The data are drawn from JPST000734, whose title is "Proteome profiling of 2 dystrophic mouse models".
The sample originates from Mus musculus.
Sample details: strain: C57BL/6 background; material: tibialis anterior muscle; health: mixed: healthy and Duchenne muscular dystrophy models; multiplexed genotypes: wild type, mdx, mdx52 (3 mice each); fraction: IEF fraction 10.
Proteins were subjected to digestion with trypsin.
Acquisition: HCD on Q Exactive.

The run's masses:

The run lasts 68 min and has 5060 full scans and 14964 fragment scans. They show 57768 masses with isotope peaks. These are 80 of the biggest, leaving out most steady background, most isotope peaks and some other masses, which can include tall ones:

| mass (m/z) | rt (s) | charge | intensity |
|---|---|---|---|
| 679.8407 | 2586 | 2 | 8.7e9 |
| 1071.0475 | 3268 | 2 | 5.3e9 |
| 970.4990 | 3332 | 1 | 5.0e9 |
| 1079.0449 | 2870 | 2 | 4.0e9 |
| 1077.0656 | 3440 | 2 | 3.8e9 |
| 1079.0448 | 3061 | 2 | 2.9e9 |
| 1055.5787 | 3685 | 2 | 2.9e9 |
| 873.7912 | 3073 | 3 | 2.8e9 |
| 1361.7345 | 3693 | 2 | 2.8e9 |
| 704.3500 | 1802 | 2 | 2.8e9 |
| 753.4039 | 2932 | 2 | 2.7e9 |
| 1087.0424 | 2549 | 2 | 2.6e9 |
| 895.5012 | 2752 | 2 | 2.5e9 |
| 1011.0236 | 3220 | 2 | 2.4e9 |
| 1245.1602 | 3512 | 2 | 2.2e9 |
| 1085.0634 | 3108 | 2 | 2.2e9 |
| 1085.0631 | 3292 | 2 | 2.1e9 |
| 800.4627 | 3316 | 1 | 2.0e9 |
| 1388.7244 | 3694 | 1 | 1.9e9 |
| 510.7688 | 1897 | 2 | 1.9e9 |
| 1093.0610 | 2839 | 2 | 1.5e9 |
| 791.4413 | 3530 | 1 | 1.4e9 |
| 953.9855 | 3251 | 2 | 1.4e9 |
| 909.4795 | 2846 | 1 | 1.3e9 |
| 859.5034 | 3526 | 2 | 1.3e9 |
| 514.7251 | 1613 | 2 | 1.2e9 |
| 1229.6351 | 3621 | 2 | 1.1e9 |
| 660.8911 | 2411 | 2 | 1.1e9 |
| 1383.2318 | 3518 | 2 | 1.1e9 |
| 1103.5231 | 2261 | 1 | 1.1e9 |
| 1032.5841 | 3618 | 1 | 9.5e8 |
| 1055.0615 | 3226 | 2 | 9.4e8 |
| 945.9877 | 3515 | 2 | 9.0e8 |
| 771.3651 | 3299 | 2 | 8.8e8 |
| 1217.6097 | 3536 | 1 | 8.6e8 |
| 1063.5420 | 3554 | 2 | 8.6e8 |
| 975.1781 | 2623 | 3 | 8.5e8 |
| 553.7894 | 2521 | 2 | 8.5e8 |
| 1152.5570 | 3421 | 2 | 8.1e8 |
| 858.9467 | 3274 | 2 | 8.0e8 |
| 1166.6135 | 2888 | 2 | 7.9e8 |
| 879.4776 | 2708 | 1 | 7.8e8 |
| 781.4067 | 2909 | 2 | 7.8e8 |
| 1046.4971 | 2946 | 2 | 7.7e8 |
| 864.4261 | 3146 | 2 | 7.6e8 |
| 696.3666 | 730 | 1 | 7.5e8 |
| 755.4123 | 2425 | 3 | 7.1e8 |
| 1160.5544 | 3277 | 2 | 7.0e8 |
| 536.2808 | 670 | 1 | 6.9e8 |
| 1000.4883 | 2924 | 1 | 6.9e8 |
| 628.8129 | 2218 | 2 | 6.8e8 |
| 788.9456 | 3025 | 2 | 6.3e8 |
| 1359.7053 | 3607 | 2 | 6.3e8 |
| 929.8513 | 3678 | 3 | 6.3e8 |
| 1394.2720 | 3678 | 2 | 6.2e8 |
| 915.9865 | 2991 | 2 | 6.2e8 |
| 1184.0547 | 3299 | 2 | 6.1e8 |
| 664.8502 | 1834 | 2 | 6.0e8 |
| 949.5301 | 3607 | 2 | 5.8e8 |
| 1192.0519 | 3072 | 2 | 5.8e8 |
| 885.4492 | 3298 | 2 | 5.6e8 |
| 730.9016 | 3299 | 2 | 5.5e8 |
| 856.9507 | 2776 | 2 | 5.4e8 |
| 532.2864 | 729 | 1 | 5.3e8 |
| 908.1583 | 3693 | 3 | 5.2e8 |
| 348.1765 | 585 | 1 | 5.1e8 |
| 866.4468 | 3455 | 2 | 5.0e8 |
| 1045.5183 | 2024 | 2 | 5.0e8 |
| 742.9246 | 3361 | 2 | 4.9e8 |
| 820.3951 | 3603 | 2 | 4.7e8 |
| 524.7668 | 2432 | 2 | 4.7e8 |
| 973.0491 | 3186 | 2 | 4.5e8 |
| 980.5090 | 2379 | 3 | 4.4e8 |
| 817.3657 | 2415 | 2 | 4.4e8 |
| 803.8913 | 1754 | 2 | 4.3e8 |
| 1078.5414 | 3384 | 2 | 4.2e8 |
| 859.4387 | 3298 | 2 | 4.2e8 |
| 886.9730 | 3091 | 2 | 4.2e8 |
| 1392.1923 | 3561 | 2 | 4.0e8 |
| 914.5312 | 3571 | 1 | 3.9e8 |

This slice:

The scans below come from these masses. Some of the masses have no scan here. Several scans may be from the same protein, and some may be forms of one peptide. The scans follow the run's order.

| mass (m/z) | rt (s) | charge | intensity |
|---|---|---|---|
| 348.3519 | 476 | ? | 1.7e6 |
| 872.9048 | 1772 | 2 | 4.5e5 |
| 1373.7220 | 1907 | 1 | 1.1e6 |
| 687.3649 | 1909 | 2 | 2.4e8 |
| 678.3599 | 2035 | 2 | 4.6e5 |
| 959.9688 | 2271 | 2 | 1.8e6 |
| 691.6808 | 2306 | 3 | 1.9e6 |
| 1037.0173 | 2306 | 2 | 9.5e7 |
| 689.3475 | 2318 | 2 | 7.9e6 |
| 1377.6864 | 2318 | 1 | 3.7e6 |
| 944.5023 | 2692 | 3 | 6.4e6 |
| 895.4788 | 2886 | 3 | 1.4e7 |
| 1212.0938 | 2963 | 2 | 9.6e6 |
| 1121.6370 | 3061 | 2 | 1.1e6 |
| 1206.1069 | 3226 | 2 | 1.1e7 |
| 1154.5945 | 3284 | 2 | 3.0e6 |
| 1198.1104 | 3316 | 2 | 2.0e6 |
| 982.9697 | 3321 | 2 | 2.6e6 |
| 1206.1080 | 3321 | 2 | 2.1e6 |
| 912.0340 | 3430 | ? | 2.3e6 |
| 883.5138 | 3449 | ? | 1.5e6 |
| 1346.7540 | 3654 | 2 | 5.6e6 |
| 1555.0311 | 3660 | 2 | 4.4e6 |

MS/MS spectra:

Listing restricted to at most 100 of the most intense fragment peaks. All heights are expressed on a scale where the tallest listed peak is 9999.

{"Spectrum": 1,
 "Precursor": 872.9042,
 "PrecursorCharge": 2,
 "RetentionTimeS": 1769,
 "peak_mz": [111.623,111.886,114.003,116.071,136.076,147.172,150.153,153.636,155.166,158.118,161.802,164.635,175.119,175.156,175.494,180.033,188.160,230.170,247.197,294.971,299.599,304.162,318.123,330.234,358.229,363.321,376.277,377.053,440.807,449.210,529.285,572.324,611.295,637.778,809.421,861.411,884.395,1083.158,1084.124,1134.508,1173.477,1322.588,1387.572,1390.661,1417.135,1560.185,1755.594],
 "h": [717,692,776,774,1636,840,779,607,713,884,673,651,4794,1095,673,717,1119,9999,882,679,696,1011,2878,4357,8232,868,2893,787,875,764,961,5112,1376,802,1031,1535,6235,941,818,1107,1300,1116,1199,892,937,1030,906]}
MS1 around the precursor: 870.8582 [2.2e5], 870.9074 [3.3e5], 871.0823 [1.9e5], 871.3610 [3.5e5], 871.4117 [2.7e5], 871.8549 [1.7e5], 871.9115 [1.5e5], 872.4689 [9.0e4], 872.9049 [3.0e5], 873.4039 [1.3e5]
Putative peptide: (tmt)-QVDSSDSGEYIC(cam)R
Match confidence: 0.75
Explained peaks:
Imm-Y	136.076
y1	175.119
tag ion	230.170
y2-NH3	318.123
a1	330.234
b1	358.229
b3	572.324
y4	611.295
b6	861.411
y7	884.395
b9	1134.508
y10	1173.477
y12	1387.572

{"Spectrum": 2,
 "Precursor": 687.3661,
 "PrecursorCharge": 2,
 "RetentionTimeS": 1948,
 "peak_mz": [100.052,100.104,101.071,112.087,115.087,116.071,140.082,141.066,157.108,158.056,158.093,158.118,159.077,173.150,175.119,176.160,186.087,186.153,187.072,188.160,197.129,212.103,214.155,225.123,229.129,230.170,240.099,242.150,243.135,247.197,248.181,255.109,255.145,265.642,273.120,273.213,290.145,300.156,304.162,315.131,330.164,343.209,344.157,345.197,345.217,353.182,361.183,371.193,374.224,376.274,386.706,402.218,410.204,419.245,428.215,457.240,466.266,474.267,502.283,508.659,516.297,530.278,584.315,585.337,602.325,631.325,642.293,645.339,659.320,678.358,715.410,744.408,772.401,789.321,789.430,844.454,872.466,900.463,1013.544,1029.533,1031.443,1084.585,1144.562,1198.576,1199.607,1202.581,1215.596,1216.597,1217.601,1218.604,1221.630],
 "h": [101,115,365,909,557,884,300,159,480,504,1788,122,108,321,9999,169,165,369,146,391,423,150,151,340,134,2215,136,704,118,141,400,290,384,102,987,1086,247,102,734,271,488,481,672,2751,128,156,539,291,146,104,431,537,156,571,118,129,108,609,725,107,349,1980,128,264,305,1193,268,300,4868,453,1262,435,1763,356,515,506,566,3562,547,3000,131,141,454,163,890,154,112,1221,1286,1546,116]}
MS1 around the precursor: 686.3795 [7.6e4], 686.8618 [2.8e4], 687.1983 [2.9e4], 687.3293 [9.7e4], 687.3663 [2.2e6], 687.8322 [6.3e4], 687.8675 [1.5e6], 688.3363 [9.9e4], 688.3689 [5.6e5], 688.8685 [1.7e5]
Putative peptide: (tmt)-DGQELQIADR
Match confidence: 0.99
Explained peaks:
Imm-Q	101.071
Imm-R-NH3	112.087
y1-H2O	157.108
y1-NH3	158.093
internal-AD-CO	159.077
y1	175.119
internal-GQ	186.087
internal-AD	187.072
internal-LQ-CO	214.155
internal-EL-H2O	225.123
tag ion	230.170
internal-LQ	242.150
internal-EL	243.135
y2-NH3	273.120
y2	290.145
internal-IAD	300.156
internal-GQE	315.131
y3-NH3	344.157
b1	345.197
internal-QEL-H2O	353.182
y3	361.183
internal-QEL	371.193
a2	374.224
b2	402.218
internal-GQEL	428.215
y4-NH3	457.240
y4	474.267
a3	502.283
b3	530.278
y5-H2O	584.315
y5	602.325
a4	631.325
b4-NH3	642.293
b4	659.320
p-H2O++	678.358
y6	715.410
a5	744.408
b5	772.401
y7	844.454
a6	872.466
b6	900.463
b7	1013.544
y9	1029.533
b8	1084.585
b9	1199.607

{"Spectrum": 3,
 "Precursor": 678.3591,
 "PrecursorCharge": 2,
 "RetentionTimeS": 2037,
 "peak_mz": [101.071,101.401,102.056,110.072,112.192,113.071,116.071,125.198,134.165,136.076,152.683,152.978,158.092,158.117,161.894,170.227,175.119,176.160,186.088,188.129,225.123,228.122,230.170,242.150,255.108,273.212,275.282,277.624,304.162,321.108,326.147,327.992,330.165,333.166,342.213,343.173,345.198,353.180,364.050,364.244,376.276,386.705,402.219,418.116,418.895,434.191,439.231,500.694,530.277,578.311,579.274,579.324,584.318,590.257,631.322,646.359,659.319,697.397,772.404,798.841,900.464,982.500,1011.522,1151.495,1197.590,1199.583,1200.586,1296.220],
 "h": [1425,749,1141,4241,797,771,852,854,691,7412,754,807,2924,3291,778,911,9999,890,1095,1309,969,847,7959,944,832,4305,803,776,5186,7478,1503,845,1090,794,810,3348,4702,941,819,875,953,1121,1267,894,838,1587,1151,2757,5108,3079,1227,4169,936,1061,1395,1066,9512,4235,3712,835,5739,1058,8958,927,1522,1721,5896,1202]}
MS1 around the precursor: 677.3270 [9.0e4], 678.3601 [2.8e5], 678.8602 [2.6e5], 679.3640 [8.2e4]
Compared with scan 2, this peptide measures about 18.01 Da lighter. Recurring here: that scan's b1, b2, b3, b4, b5, b6 and y1. Shifted by that mass: scan 2's y3 to 343.173, y5 to 584.318, y6 to 697.397, y9 to 1011.522.
Putative peptide: (tmt)-DGQELQIAD(-h2o)R
Match confidence: 0.90
Explained peaks:
Imm-Q	101.071
Imm-E	102.056
y1-NH3	158.092
y1	175.119
tag ion	230.170
y2-NH3	255.108
y3-NH3	326.147
y3	343.173
b1	345.198
b2	402.219
y4-NH3	439.231
b3	530.277
y5	584.318
a4	631.322
b4	659.319
y6	697.397
b5	772.404
b6	900.464
y9	1011.522

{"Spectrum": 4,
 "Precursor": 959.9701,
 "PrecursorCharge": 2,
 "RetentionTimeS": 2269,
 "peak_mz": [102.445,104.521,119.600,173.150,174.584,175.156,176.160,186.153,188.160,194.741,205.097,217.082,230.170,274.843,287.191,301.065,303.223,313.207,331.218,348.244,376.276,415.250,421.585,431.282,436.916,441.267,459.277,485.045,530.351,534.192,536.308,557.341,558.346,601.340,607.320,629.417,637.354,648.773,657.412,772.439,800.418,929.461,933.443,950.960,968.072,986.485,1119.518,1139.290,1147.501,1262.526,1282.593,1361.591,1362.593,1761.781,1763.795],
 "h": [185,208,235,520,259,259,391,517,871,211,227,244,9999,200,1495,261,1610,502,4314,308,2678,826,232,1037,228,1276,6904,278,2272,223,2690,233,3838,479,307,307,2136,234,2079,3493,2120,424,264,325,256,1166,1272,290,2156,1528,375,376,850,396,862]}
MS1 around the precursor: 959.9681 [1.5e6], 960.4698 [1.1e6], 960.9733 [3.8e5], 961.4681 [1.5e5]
Putative peptide: no peptide assigned

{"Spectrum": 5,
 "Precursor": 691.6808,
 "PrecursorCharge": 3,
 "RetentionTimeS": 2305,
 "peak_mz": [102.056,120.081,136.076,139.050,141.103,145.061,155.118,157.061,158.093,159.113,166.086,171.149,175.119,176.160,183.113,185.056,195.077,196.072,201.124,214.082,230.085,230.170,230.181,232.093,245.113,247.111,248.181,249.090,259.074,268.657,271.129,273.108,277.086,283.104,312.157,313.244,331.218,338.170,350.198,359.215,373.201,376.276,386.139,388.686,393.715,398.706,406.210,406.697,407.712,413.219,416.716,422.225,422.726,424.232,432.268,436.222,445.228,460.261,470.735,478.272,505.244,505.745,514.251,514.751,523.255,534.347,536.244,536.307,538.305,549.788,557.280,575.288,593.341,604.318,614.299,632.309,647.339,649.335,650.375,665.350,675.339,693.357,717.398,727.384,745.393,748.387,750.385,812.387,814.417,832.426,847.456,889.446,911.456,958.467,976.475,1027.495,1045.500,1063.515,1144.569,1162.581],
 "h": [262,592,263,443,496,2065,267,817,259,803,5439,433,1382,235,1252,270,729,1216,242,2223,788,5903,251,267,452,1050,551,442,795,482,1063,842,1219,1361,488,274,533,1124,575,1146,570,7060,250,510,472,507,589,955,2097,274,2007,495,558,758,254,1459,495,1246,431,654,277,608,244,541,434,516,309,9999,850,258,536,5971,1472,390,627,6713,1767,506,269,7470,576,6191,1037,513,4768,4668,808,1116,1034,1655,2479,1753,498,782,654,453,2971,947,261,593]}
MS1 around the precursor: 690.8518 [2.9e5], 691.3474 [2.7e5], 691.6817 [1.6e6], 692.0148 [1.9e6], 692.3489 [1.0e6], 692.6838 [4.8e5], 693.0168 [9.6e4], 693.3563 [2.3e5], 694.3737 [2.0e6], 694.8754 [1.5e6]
Putative peptide: (tmt)-ETN(deam)GLSGSSVVM(ox)EC(cam)K(tmt)
Match confidence: 0.99
Explained peaks:
Imm-E	102.056
internal-SG	145.061
internal-LS-H2O	183.113
internal-LS	201.124
internal-SGS-H2O	214.082
tag ion	230.170
internal-SGS	232.093
internal-VM(ox)	247.111
internal-M(ox)E-CO	249.090
internal-M(ox)E-H2O	259.074
y2++	268.657
internal-M(ox)E	277.086
a1	331.218
b1	359.215
y1	376.276
y4++	406.697
a2	432.268
b2	460.261
y2	536.307
b3-H2O	557.280
b3	575.288
a4	604.318
b4-H2O	614.299
b4	632.309
y3-H2O	647.339
y3	665.350
a5	717.398
b5-H2O	727.384
b5	745.393
y4-CH4SO	748.387
y4	812.387
b6-H2O	814.417
b6	832.426
y5-CH4SO	847.456
b7	889.446
y5	911.456
b8-H2O	958.467
b8	976.475
b9-H2O	1045.500
b9	1063.515
b10-H2O	1144.569
b10	1162.581

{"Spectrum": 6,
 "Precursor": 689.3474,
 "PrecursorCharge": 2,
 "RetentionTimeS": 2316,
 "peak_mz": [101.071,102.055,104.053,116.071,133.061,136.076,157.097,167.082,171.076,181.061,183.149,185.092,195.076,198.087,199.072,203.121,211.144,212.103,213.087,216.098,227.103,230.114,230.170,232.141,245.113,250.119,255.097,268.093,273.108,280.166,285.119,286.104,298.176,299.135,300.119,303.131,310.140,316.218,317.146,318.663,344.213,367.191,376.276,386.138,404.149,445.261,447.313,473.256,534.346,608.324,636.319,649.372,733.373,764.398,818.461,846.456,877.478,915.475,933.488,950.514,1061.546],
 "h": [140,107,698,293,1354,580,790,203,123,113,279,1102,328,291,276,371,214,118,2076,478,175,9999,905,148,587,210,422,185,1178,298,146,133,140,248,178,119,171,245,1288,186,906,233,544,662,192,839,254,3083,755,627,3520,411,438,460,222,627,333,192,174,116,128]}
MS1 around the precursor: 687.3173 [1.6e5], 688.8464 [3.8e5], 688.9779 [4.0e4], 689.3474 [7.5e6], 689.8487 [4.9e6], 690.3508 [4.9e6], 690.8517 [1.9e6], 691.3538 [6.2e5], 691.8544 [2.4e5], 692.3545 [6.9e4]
Putative peptide: (tmt)-NEYPLSQSPN
Match confidence: 0.99
Explained peaks:
Imm-Q	101.071
Imm-E	102.055
y1	133.061
Imm-Y	136.076
internal-SP-CO	157.097
internal-SP-H2O	167.082
internal-PL-CO	183.149
internal-SP	185.092
internal-SQ-H2O	198.087
internal-PL	211.144
y2-H2O	212.103
y2-NH3	213.087
internal-SQ	216.098
y2	230.114
tag ion	230.170
internal-PLS-H2O	280.166
internal-SQS-H2O	285.119
internal-PLS	298.176
y3-H2O	299.135
y3-NH3	300.119
internal-SQS	303.131
a1	316.218
y3	317.146
b1	344.213
a2	445.261
b2	473.256
a3	608.324
b3	636.319
b4	733.373
a5	818.461
b5	846.456
b6-H2O	915.475
b6	933.488
b7	1061.546

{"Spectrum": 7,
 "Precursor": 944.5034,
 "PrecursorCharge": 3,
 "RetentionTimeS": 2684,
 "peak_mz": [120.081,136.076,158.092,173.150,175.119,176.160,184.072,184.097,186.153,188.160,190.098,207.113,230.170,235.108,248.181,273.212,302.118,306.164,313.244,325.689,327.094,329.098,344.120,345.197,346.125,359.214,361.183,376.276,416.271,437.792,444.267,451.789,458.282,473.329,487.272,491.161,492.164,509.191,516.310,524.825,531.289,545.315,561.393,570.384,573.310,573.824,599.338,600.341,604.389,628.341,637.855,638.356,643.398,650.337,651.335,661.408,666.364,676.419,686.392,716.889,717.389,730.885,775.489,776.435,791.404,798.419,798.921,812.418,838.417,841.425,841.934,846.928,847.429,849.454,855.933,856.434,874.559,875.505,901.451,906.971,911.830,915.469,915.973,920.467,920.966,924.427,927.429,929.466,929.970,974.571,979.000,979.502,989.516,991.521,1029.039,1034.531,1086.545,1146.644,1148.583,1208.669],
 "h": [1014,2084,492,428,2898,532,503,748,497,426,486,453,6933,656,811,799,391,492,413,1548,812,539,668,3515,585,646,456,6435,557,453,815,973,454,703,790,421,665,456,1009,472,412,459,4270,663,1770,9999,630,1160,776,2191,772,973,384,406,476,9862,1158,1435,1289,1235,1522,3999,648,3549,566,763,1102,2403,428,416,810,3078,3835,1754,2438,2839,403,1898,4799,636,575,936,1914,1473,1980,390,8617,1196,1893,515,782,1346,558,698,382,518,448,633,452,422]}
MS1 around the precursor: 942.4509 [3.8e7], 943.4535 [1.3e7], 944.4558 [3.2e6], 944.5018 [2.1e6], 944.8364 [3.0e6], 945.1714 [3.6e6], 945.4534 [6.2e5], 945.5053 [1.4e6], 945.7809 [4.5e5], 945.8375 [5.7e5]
Putative peptide: (tmt)-DVTK(tmt)EDQGEYSFVVDGK(succ)K(tmt)
Match confidence: 0.90
Explained peaks:
Imm-F	120.081
Imm-Y	136.076
internal-SF-CO	207.113
tag ion	230.170
internal-SF	235.108
b1	345.197
y1	376.276
a2	416.271
b2	444.267
b4++	451.789
b5++	516.310
b3	545.315
b6++	573.824
y2	604.389
b7++	637.855
b7++ isotope	638.356
y3-H2O	643.398
y3	661.408
b8++	666.364
b9++	730.885
y4	776.435
b10++	812.418
b11-H2O++	846.928
b11-H2O++ isotope	847.429
b11++	855.933
b11++ isotope	856.434
y5	875.505
b12-H2O++	920.467
b12-H2O++ isotope	920.966
b12++	929.466
b12++ isotope	929.970
y6	974.571
b13++	979.000
b13++ isotope	979.502
b6	1146.644
y8	1208.669

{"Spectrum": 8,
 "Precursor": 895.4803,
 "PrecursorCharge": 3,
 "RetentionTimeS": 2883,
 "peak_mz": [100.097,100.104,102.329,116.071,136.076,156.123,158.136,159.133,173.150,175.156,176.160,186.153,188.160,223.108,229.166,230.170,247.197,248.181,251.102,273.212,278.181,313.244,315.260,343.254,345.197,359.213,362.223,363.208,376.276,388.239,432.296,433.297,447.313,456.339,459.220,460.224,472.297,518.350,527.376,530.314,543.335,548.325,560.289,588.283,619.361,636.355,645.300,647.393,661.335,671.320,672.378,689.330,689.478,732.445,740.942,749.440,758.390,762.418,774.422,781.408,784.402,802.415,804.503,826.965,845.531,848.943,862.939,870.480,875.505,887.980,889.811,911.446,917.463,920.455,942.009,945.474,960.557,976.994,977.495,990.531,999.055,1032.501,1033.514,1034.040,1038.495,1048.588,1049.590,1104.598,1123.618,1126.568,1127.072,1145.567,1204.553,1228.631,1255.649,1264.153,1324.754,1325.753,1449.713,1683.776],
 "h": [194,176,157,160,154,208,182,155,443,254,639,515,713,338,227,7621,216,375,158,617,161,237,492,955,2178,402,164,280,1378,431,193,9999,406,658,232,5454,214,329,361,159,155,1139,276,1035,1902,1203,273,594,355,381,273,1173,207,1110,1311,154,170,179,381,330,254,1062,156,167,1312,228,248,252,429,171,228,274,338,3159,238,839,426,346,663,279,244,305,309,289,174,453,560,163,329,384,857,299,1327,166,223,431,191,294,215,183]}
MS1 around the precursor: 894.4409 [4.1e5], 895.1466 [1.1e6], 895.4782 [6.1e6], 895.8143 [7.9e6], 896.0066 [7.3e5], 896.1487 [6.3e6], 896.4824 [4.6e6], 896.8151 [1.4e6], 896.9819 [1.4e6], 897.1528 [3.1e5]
Putative peptide: (tmt)-DDQTLE(me)SGDK(tmt)YDIIADGK(tmt)
Match confidence: 0.90
Explained peaks:
Imm-Y	136.076
tag ion	230.170
b1	345.197
y1	376.276
y2	433.297
b2	460.224
y3-H2O	530.314
y3	548.325
a3	560.289
b3	588.283
y4	619.361
internal-DK(tmt)Y	636.355
a4	661.335
b4-H2O	671.320
b4	689.330
y5	732.445
y9++	740.942
internal-K(tmt)YDI	749.440
a5	774.422
b10++	781.408
b5-H2O	784.402
b5	802.415
y11++	826.965
y6	845.531
b11++	862.939
y12++	870.480
p-NH3+++	889.811
b12-H2O++	911.446
b12++	920.455
y13++	942.009
b6	945.474
y7	960.557
b13++	976.994
b13++ isotope	977.495
b7	1032.501
y16-NH3++	1104.598
y8	1123.618
b16++	1126.568
b16++ isotope	1127.072
b9	1204.553

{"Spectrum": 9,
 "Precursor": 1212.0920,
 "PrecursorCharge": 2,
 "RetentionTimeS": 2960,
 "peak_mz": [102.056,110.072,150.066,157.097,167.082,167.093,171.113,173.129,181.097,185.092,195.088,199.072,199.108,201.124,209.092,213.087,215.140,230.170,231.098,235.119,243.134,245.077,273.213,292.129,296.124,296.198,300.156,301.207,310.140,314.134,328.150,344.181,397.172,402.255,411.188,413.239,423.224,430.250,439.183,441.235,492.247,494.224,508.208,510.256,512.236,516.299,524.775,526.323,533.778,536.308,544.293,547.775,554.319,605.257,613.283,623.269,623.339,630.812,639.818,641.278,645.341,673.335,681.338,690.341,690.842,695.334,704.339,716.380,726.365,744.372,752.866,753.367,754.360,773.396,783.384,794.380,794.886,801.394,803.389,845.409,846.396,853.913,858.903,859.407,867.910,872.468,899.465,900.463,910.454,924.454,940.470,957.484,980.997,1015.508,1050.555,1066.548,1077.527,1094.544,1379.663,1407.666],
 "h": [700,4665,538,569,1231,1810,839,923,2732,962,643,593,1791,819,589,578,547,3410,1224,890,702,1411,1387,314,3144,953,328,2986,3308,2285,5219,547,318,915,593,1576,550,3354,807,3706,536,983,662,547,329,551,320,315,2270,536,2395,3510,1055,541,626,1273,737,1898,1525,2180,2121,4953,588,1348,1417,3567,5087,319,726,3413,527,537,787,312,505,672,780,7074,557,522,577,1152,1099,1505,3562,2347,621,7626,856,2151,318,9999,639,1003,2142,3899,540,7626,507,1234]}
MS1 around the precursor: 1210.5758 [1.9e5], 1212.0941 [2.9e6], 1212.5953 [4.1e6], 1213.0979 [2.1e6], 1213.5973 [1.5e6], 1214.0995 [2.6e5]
Putative peptide: (tmt)-AENEAGVGHPSEPTEILSIED
Match confidence: 0.99
Explained peaks:
Imm-E	102.056
Imm-H	110.072
internal-GV	157.097
internal-PS-H2O	167.082
internal-GH-CO	167.093
internal-PT-CO	171.113
internal-LS-CO	173.129
internal-PT-H2O	181.097
internal-PS	185.092
internal-GH	195.088
internal-PT	199.108
internal-LS	201.124
internal-TE-H2O	213.087
internal-EI-CO	215.140
tag ion	230.170
internal-TE	231.098
internal-HP	235.119
internal-EI	243.134
y2-H2O	245.077
a1	273.213
internal-PSE-H2O	296.124
b1	301.207
internal-EPT-H2O	310.140
internal-PSE	314.134
internal-EPT	328.150
internal-TEI	344.181
a2	402.255
internal-PSEP	411.188
b2	430.250
internal-PTEI	441.235
internal-PSEPT	512.236
a3	516.299
b3	544.293
internal-PTEIL	554.319
b11-H2O++	630.812
b11++	639.818
internal-PSEPTE	641.278
a4	645.341
b4	673.335
b12-H2O++	695.334
b12++	704.339
a5	716.380
b5-H2O	726.365
b5	744.372
b13++	752.866
y14-H2O++	753.367
a6	773.396
b6-H2O	783.384
b14-H2O++	794.380
b14-H2O++ isotope	794.886
b6	801.394
b14++	803.389
b15-H2O++	858.903
b15-H2O++ isotope	859.407
b15++	867.910
a7	872.468
b7	900.463
b16++	924.454
b8	957.484
b17++	980.997
b18-H2O++	1015.508
a9	1066.548
b9	1094.544
b12	1407.666

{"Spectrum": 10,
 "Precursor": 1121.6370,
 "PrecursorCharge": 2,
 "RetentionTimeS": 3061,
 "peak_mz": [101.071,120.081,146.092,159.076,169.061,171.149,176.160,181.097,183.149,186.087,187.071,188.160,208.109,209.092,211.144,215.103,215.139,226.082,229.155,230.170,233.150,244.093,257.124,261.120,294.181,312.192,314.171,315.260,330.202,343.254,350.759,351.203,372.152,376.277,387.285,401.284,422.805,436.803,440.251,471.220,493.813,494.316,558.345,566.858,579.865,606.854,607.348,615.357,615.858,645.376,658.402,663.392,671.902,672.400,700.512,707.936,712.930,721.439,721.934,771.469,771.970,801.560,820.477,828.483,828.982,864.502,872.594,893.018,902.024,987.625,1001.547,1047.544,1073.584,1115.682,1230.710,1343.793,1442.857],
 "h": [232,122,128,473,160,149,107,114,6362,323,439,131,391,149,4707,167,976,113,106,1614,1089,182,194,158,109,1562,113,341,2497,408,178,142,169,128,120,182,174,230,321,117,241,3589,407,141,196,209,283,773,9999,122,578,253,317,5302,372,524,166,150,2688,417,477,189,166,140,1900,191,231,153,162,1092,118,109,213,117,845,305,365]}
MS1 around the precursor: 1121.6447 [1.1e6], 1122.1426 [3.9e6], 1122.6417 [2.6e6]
Putative peptide: (tmt)-IK(tmt)TADQDLVVDAGQPLT
Match confidence: 0.99
Explained peaks:
Imm-Q	101.071
y2-H2O	215.139
tag ion	230.170
y2	233.150
internal-DAG	244.093
internal-AGQ	257.124
y3-H2O	312.192
internal-VVD	314.171
a1	315.260
y3	330.202
b1	343.254
internal-DAGQ	372.152
y4-H2O	440.251
internal-K(tmt)TAD	645.376
b8-H2O++	663.392
b8++	672.400
b2	700.512
b9-H2O++	712.930
b9++	721.934
b10++	771.469
b10++ isotope	771.970
b3	801.560
b11++	828.982
b12++	864.502
b4	872.594
b13++	893.018
b5	987.625
b6	1115.682
b7	1230.710
b8	1343.793
b9	1442.857

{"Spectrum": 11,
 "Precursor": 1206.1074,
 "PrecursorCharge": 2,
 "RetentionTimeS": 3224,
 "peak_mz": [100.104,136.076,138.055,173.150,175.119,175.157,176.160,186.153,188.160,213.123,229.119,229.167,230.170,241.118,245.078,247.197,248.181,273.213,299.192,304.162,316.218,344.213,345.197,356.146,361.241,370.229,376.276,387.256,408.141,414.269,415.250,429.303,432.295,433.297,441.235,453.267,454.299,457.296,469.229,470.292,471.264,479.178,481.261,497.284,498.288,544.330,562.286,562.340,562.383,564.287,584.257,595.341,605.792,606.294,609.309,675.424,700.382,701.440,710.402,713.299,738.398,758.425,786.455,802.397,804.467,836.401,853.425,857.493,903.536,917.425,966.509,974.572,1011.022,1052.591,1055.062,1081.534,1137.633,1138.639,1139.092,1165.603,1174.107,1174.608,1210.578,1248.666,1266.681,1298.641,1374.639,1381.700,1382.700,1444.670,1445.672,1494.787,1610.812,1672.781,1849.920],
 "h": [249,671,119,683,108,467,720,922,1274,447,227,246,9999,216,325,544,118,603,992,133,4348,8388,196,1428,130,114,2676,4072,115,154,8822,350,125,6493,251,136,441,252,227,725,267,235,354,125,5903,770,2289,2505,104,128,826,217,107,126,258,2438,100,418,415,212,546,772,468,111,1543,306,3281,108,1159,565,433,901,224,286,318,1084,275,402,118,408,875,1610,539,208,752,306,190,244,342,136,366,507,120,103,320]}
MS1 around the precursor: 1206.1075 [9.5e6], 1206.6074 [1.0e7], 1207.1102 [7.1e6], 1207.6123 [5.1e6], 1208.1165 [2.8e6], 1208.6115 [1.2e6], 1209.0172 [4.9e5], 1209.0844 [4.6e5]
Putative peptide: (tmt)-NAM(ox)PE(me)DIDEYAVEIEGK(tmt)
Match confidence: 0.85
Explained peaks:
Imm-Y	136.076
internal-PE(me)-CO	213.123
internal-DI	229.119
tag ion	230.170
internal-PE(me)	241.118
internal-DE	245.078
a1	316.218
b1	344.213
internal-PE(me)D	356.146
y1	376.276
a2	387.256
internal-DEY	408.141
b2	415.250
y2	433.297
internal-PE(me)DI	469.229
internal-DEYA	479.178
b3-CH4SO	498.288
y3-H2O	544.330
b3	562.286
y3	562.340
internal-PE(me)DID	584.257
b4-CH4SO	595.341
y4	675.424
internal-PE(me)DIDE	713.299
b5-CH4SO	738.398
y5-H2O	786.455
b5	802.397
y5	804.467
b6-CH4SO	853.425
y6	903.536
b6	917.425
b7-CH4SO	966.509
y7	974.572
b8-CH4SO	1081.534
y8	1137.633
p-CH4SO++	1174.107
p-CH4SO++ isotope	1174.608
b9-CH4SO	1210.578
y9-H2O	1248.666
y9	1266.681
y10	1381.700
y10 isotope	1382.700
y11	1494.787
b13-CH4SO	1672.781
y14	1849.920

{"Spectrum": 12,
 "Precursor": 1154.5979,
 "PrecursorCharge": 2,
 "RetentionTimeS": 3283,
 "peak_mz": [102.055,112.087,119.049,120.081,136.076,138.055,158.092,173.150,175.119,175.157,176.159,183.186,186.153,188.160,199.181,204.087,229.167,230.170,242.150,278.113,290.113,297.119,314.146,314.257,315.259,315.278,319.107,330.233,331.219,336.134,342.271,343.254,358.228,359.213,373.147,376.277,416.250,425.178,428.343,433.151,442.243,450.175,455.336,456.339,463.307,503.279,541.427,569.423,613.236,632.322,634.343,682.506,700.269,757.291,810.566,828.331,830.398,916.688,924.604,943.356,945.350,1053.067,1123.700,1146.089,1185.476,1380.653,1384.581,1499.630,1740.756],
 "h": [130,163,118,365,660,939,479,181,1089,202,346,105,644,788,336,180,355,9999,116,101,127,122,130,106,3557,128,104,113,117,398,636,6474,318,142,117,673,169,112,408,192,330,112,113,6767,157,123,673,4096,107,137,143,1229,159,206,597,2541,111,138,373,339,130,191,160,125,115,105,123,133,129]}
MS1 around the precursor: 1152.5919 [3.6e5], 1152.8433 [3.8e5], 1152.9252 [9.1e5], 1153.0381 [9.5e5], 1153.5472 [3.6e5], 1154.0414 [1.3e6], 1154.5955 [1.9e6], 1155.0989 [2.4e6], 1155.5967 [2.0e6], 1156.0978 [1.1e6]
Putative peptide: (tmt)-ILIIQNAQLEDAGSYN(deam)C(cam)R
Match confidence: 0.98
Explained peaks:
Imm-E	102.055
Imm-R-NH3	112.087
Imm-Y	136.076
y1-NH3	158.092
y1	175.119
tag ion	230.170
internal-IQ	242.150
internal-QNA	314.146
a1	315.259
b1	343.254
a2	428.343
y3-NH3	433.151
y3	450.175
b2	456.339
a3	541.427
b3	569.423
y4	613.236
b4	682.506
y5	700.269
y6	757.291
b5	810.566
y7	828.331
b6	924.604
y8	943.356
b8	1123.700
p-NH3++	1146.089
y10	1185.476
y12	1384.581

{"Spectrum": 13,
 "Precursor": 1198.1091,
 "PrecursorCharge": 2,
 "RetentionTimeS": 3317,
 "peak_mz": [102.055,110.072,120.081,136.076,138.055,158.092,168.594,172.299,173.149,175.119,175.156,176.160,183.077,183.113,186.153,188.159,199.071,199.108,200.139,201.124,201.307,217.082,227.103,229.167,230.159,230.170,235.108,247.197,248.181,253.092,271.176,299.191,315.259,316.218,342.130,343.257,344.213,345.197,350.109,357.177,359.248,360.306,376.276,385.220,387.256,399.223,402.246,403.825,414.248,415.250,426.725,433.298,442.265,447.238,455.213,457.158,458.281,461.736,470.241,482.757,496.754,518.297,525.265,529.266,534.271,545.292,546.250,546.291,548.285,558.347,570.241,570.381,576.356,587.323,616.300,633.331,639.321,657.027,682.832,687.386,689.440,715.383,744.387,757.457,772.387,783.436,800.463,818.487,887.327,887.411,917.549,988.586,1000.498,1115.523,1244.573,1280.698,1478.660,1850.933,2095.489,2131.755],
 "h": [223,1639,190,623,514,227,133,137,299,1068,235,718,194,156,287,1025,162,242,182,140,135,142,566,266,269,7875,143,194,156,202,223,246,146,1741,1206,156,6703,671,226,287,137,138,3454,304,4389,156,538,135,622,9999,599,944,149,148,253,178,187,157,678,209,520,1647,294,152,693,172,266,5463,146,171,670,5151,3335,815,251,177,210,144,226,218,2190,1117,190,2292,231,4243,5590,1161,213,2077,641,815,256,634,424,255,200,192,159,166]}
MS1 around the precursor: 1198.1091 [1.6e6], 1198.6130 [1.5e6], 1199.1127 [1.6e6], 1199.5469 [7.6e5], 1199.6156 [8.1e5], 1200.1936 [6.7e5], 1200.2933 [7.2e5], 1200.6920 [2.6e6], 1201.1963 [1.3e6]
Against scan 11, this peptide measures about 16.00 Da lighter. Recurring here: that scan's b1, b2, y1 and y2. Moved by the same mass: scan 11's b3 to 546.291.
Putative peptide: (tmt)-NAMPEDIDEYAVEIE(me)GK(tmt)
Match confidence: 0.90
Explained peaks:
Imm-E	102.055
Imm-Y	136.076
internal-PE-CO	199.108
internal-PE	227.103
tag ion	230.170
internal-YA	235.108
a1	316.218
internal-PED	342.130
b1	344.213
y1-NH3	359.248
y1	376.276
a2	387.256
b2	415.250
y2	433.298
internal-PEDI	455.213
a3	518.297
b3-NH3	529.266
b3	546.291
y3-H2O	558.347
internal-PEDID	570.241
y3	576.356
y4	689.440
a5	744.387
b5	772.387
y5	818.487
b6	887.411
y6	917.549
y7	988.586
b7	1000.498
b8	1115.523
b9	1244.573
y9	1280.698
b11	1478.660

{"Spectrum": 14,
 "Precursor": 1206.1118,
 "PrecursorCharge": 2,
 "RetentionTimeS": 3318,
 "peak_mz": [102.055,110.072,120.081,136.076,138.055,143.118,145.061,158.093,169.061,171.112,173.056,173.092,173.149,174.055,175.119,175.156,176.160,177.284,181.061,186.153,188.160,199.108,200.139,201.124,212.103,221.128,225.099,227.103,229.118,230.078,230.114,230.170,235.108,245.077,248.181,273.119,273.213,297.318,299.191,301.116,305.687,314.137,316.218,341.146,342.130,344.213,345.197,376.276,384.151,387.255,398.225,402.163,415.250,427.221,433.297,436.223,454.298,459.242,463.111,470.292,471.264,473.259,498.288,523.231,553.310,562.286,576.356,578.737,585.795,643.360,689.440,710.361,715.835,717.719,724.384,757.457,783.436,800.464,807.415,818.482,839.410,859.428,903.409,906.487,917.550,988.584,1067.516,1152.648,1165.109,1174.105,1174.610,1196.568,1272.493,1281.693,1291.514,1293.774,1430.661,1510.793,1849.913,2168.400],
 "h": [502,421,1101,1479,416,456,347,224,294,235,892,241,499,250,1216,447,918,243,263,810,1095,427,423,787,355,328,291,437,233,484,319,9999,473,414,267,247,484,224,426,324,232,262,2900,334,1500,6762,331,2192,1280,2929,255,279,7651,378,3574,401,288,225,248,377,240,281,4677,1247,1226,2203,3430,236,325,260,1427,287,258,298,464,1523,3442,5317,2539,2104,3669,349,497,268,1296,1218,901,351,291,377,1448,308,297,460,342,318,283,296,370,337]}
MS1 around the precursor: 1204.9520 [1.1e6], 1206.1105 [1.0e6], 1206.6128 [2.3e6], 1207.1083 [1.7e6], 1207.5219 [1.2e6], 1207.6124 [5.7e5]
Same precursor as scan 11, but 2 min later. A modification may sit on another residue here, which would move the fragments between the two sites. Shared peaks include scan 11's b1, b2, b3, y1, y2 and y14.
Putative peptide: (tmt)-NAM(ox)PEDIDEYAVEIE(me)GK(tmt)
Match confidence: 0.90
Explained peaks:
Imm-E	102.055
Imm-Y	136.076
internal-AV-CO	143.118
internal-AV	171.112
internal-PE-CO	199.108
internal-DI-CO	201.124
internal-PE	227.103
internal-DI	229.118
tag ion	230.170
internal-YA	235.108
internal-ED	245.077
a1	316.218
internal-PED	342.130
b1	344.213
y1	376.276
a2	387.255
b2-NH3	398.225
b2	415.250
y2	433.297
b3-CH4SO	498.288
b3	562.286
y3	576.356
y4	689.440
b5-CH4SO	724.384
y5-H2O	800.464
y5	818.482
b6-CH4SO	839.410
b6	903.409
y6	917.550
y7	988.584
b8-CH4SO	1067.516
p-CH4SO++	1174.105
b9-CH4SO	1196.568
b11-CH4SO	1430.661
y14	1849.913

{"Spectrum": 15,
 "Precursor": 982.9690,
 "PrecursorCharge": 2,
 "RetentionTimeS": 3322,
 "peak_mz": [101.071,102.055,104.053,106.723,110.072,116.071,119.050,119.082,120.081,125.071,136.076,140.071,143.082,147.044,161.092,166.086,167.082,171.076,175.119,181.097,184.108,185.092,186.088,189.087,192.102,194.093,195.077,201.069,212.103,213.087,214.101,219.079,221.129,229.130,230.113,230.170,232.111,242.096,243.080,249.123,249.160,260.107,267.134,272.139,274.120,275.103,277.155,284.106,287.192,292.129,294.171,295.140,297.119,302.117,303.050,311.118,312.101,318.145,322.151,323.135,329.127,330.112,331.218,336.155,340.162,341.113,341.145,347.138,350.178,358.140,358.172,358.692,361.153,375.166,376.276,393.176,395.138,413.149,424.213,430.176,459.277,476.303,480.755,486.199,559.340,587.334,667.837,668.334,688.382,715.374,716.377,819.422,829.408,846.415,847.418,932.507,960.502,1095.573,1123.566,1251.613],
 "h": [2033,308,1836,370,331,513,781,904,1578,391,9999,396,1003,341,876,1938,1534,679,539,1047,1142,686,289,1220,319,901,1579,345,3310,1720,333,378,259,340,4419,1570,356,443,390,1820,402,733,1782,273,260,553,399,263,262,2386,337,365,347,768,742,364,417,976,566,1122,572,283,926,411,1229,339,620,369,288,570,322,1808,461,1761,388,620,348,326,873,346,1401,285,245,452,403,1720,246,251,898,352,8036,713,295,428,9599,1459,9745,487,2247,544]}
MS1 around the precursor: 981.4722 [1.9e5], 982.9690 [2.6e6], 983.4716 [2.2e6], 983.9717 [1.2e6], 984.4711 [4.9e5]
Putative peptide: (tmt)-TQQEMLYQTQMSTF
Match confidence: 0.99
Explained peaks:
Imm-Q	101.071
Imm-E	102.055
Imm-M	104.053
Imm-F	120.081
Imm-Y	136.076
internal-ST-CO	161.092
y1	166.086
internal-ST-H2O	171.076
internal-ST	189.087
internal-MS-H2O	201.069
internal-QT-H2O	212.103
internal-MS	219.079
internal-QT	230.113
tag ion	230.170
internal-QM-CO	232.111
y2-H2O	249.123
internal-LY-CO	249.160
internal-QM	260.107
y2	267.134
internal-LY	277.155
internal-YQ	292.129
internal-QMS-H2O	329.127
b1	331.218
y3-H2O	336.155
internal-QTQ-H2O	340.162
internal-QMS	347.138
internal-QTQ	358.172
internal-TQM	361.153
internal-YQT-H2O	375.166
internal-YQT	393.176
b2	459.277
a3	559.340
b3	587.334
a4	688.382
b4	716.377
a5	819.422
b5-H2O	829.408
b5	847.418
a6	932.507
b6	960.502
a7	1095.573
b7	1123.566
b8	1251.613

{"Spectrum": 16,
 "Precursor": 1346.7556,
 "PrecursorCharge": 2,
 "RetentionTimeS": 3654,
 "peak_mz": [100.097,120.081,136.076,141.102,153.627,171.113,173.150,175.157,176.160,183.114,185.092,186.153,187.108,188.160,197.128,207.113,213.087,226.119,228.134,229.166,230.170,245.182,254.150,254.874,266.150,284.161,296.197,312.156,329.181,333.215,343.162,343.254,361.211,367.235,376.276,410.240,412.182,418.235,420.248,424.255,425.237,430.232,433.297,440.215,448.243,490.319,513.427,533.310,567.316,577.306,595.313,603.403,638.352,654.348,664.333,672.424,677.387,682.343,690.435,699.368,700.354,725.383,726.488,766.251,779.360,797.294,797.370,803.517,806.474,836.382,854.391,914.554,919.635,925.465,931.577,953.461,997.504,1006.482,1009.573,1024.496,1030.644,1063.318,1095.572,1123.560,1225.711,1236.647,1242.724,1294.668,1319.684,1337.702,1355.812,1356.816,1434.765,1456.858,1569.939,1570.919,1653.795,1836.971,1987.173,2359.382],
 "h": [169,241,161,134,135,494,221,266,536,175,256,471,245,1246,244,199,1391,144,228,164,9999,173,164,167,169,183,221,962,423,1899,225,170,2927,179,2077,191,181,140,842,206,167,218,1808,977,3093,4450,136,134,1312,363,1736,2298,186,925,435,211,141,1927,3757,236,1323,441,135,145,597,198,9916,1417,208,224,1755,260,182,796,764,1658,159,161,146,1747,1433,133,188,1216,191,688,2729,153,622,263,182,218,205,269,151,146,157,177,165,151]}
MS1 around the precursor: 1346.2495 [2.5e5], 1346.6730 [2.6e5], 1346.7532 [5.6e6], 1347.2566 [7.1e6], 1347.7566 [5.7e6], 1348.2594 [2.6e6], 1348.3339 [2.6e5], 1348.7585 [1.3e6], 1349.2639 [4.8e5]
Putative peptide: (tmt)-MSFSN(deam)GVAVLTIPDVQISLGGK(tmt)
Match confidence: 0.99
Explained peaks:
Imm-F	120.081
internal-VA	171.113
internal-PD-CO	185.092
internal-PD	213.087
internal-VQ	228.134
tag ion	230.170
internal-PDV	312.156
internal-QIS	329.181
a1	333.215
internal-DVQ	343.162
b1	361.211
y1	376.276
a2	420.248
internal-IPDV	425.237
b2-H2O	430.232
y2	433.297
internal-PDVQ	440.215
b2	448.243
y3	490.319
a3	567.316
b3-H2O	577.306
b3	595.313
y4	603.403
a4	654.348
b4-H2O	664.333
y5-H2O	672.424
b4	682.343
y5	690.435
b5-H2O	779.360
b5	797.370
y6	803.517
b6-H2O	836.382
b6	854.391
y7-NH3	914.554
a7	925.465
y7	931.577
b7	953.461
b8-H2O	1006.482
b8	1024.496
y8	1030.644
a9	1095.572
b9	1123.560
b10	1236.647
y10	1242.724
b11-H2O	1319.684
b11	1337.702
y11	1355.812
y11 isotope	1356.816
y12	1456.858
y13	1569.939

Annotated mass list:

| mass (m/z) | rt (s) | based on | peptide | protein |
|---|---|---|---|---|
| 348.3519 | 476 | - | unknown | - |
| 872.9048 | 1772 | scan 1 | (tmt)-QVDSSDSGEYIC(cam)R (uncertain) | Ttn, if the peptide is right |
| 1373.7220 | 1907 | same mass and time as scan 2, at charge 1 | (tmt)-DGQELQIADR | Ttn |
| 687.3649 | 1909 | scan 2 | (tmt)-DGQELQIADR | Ttn |
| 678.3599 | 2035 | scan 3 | (tmt)-DGQELQIAD(-h2o)R | Ttn |
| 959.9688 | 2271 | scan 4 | unknown | - |
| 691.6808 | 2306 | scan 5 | (tmt)-ETN(deam)GLSGSSVVM(ox)EC(cam)K(tmt) | Ttn |
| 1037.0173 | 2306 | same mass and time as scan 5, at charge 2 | (tmt)-ETN(deam)GLSGSSVVM(ox)EC(cam)K(tmt) | Ttn |
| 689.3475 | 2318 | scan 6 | (tmt)-NEYPLSQSPN | Ttn |
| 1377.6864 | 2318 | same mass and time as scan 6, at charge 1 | (tmt)-NEYPLSQSPN | Ttn |
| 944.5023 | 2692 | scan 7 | (tmt)-DVTK(tmt)EDQGEYSFVVDGK(succ)K(tmt) | Ttn |
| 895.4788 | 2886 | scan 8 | (tmt)-DDQTLE(me)SGDK(tmt)YDIIADGK(tmt) | Ttn |
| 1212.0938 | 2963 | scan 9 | (tmt)-AENEAGVGHPSEPTEILSIED | Ttn |
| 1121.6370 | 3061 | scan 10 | (tmt)-IK(tmt)TADQDLVVDAGQPLT | Ttn |
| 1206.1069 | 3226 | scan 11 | (tmt)-NAM(ox)PE(me)DIDEYAVEIEGK(tmt) | Ttn |
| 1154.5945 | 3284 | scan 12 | (tmt)-ILIIQNAQLEDAGSYN(deam)C(cam)R | Ttn |
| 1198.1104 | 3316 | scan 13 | (tmt)-NAMPEDIDEYAVEIE(me)GK(tmt) | Ttn |
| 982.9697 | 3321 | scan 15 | (tmt)-TQQEMLYQTQMSTF | Ttn |
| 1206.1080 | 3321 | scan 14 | (tmt)-NAM(ox)PEDIDEYAVEIE(me)GK(tmt) | Ttn |
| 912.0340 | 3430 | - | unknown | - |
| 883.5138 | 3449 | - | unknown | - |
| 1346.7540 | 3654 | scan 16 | (tmt)-MSFSN(deam)GVAVLTIPDVQISLGGK(tmt) | Ttn |
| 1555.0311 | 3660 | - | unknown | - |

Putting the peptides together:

- Scans 2, 3, 5, 6, 7, 8, 9, 10, 11, 12, 13, 14, 15 and 16: 11 peptides of Titin (Ttn, A2ASS6). These scans cover residues 1185-1198, 2333-2350, 3099-3108, 4860-4881, 7851-7860, 8578-8592, 13157-13173, 14307-14324, 14376-14393, 14791-14807 and 16049-16069 of its 35213 residues. Scan 1 may belong here too.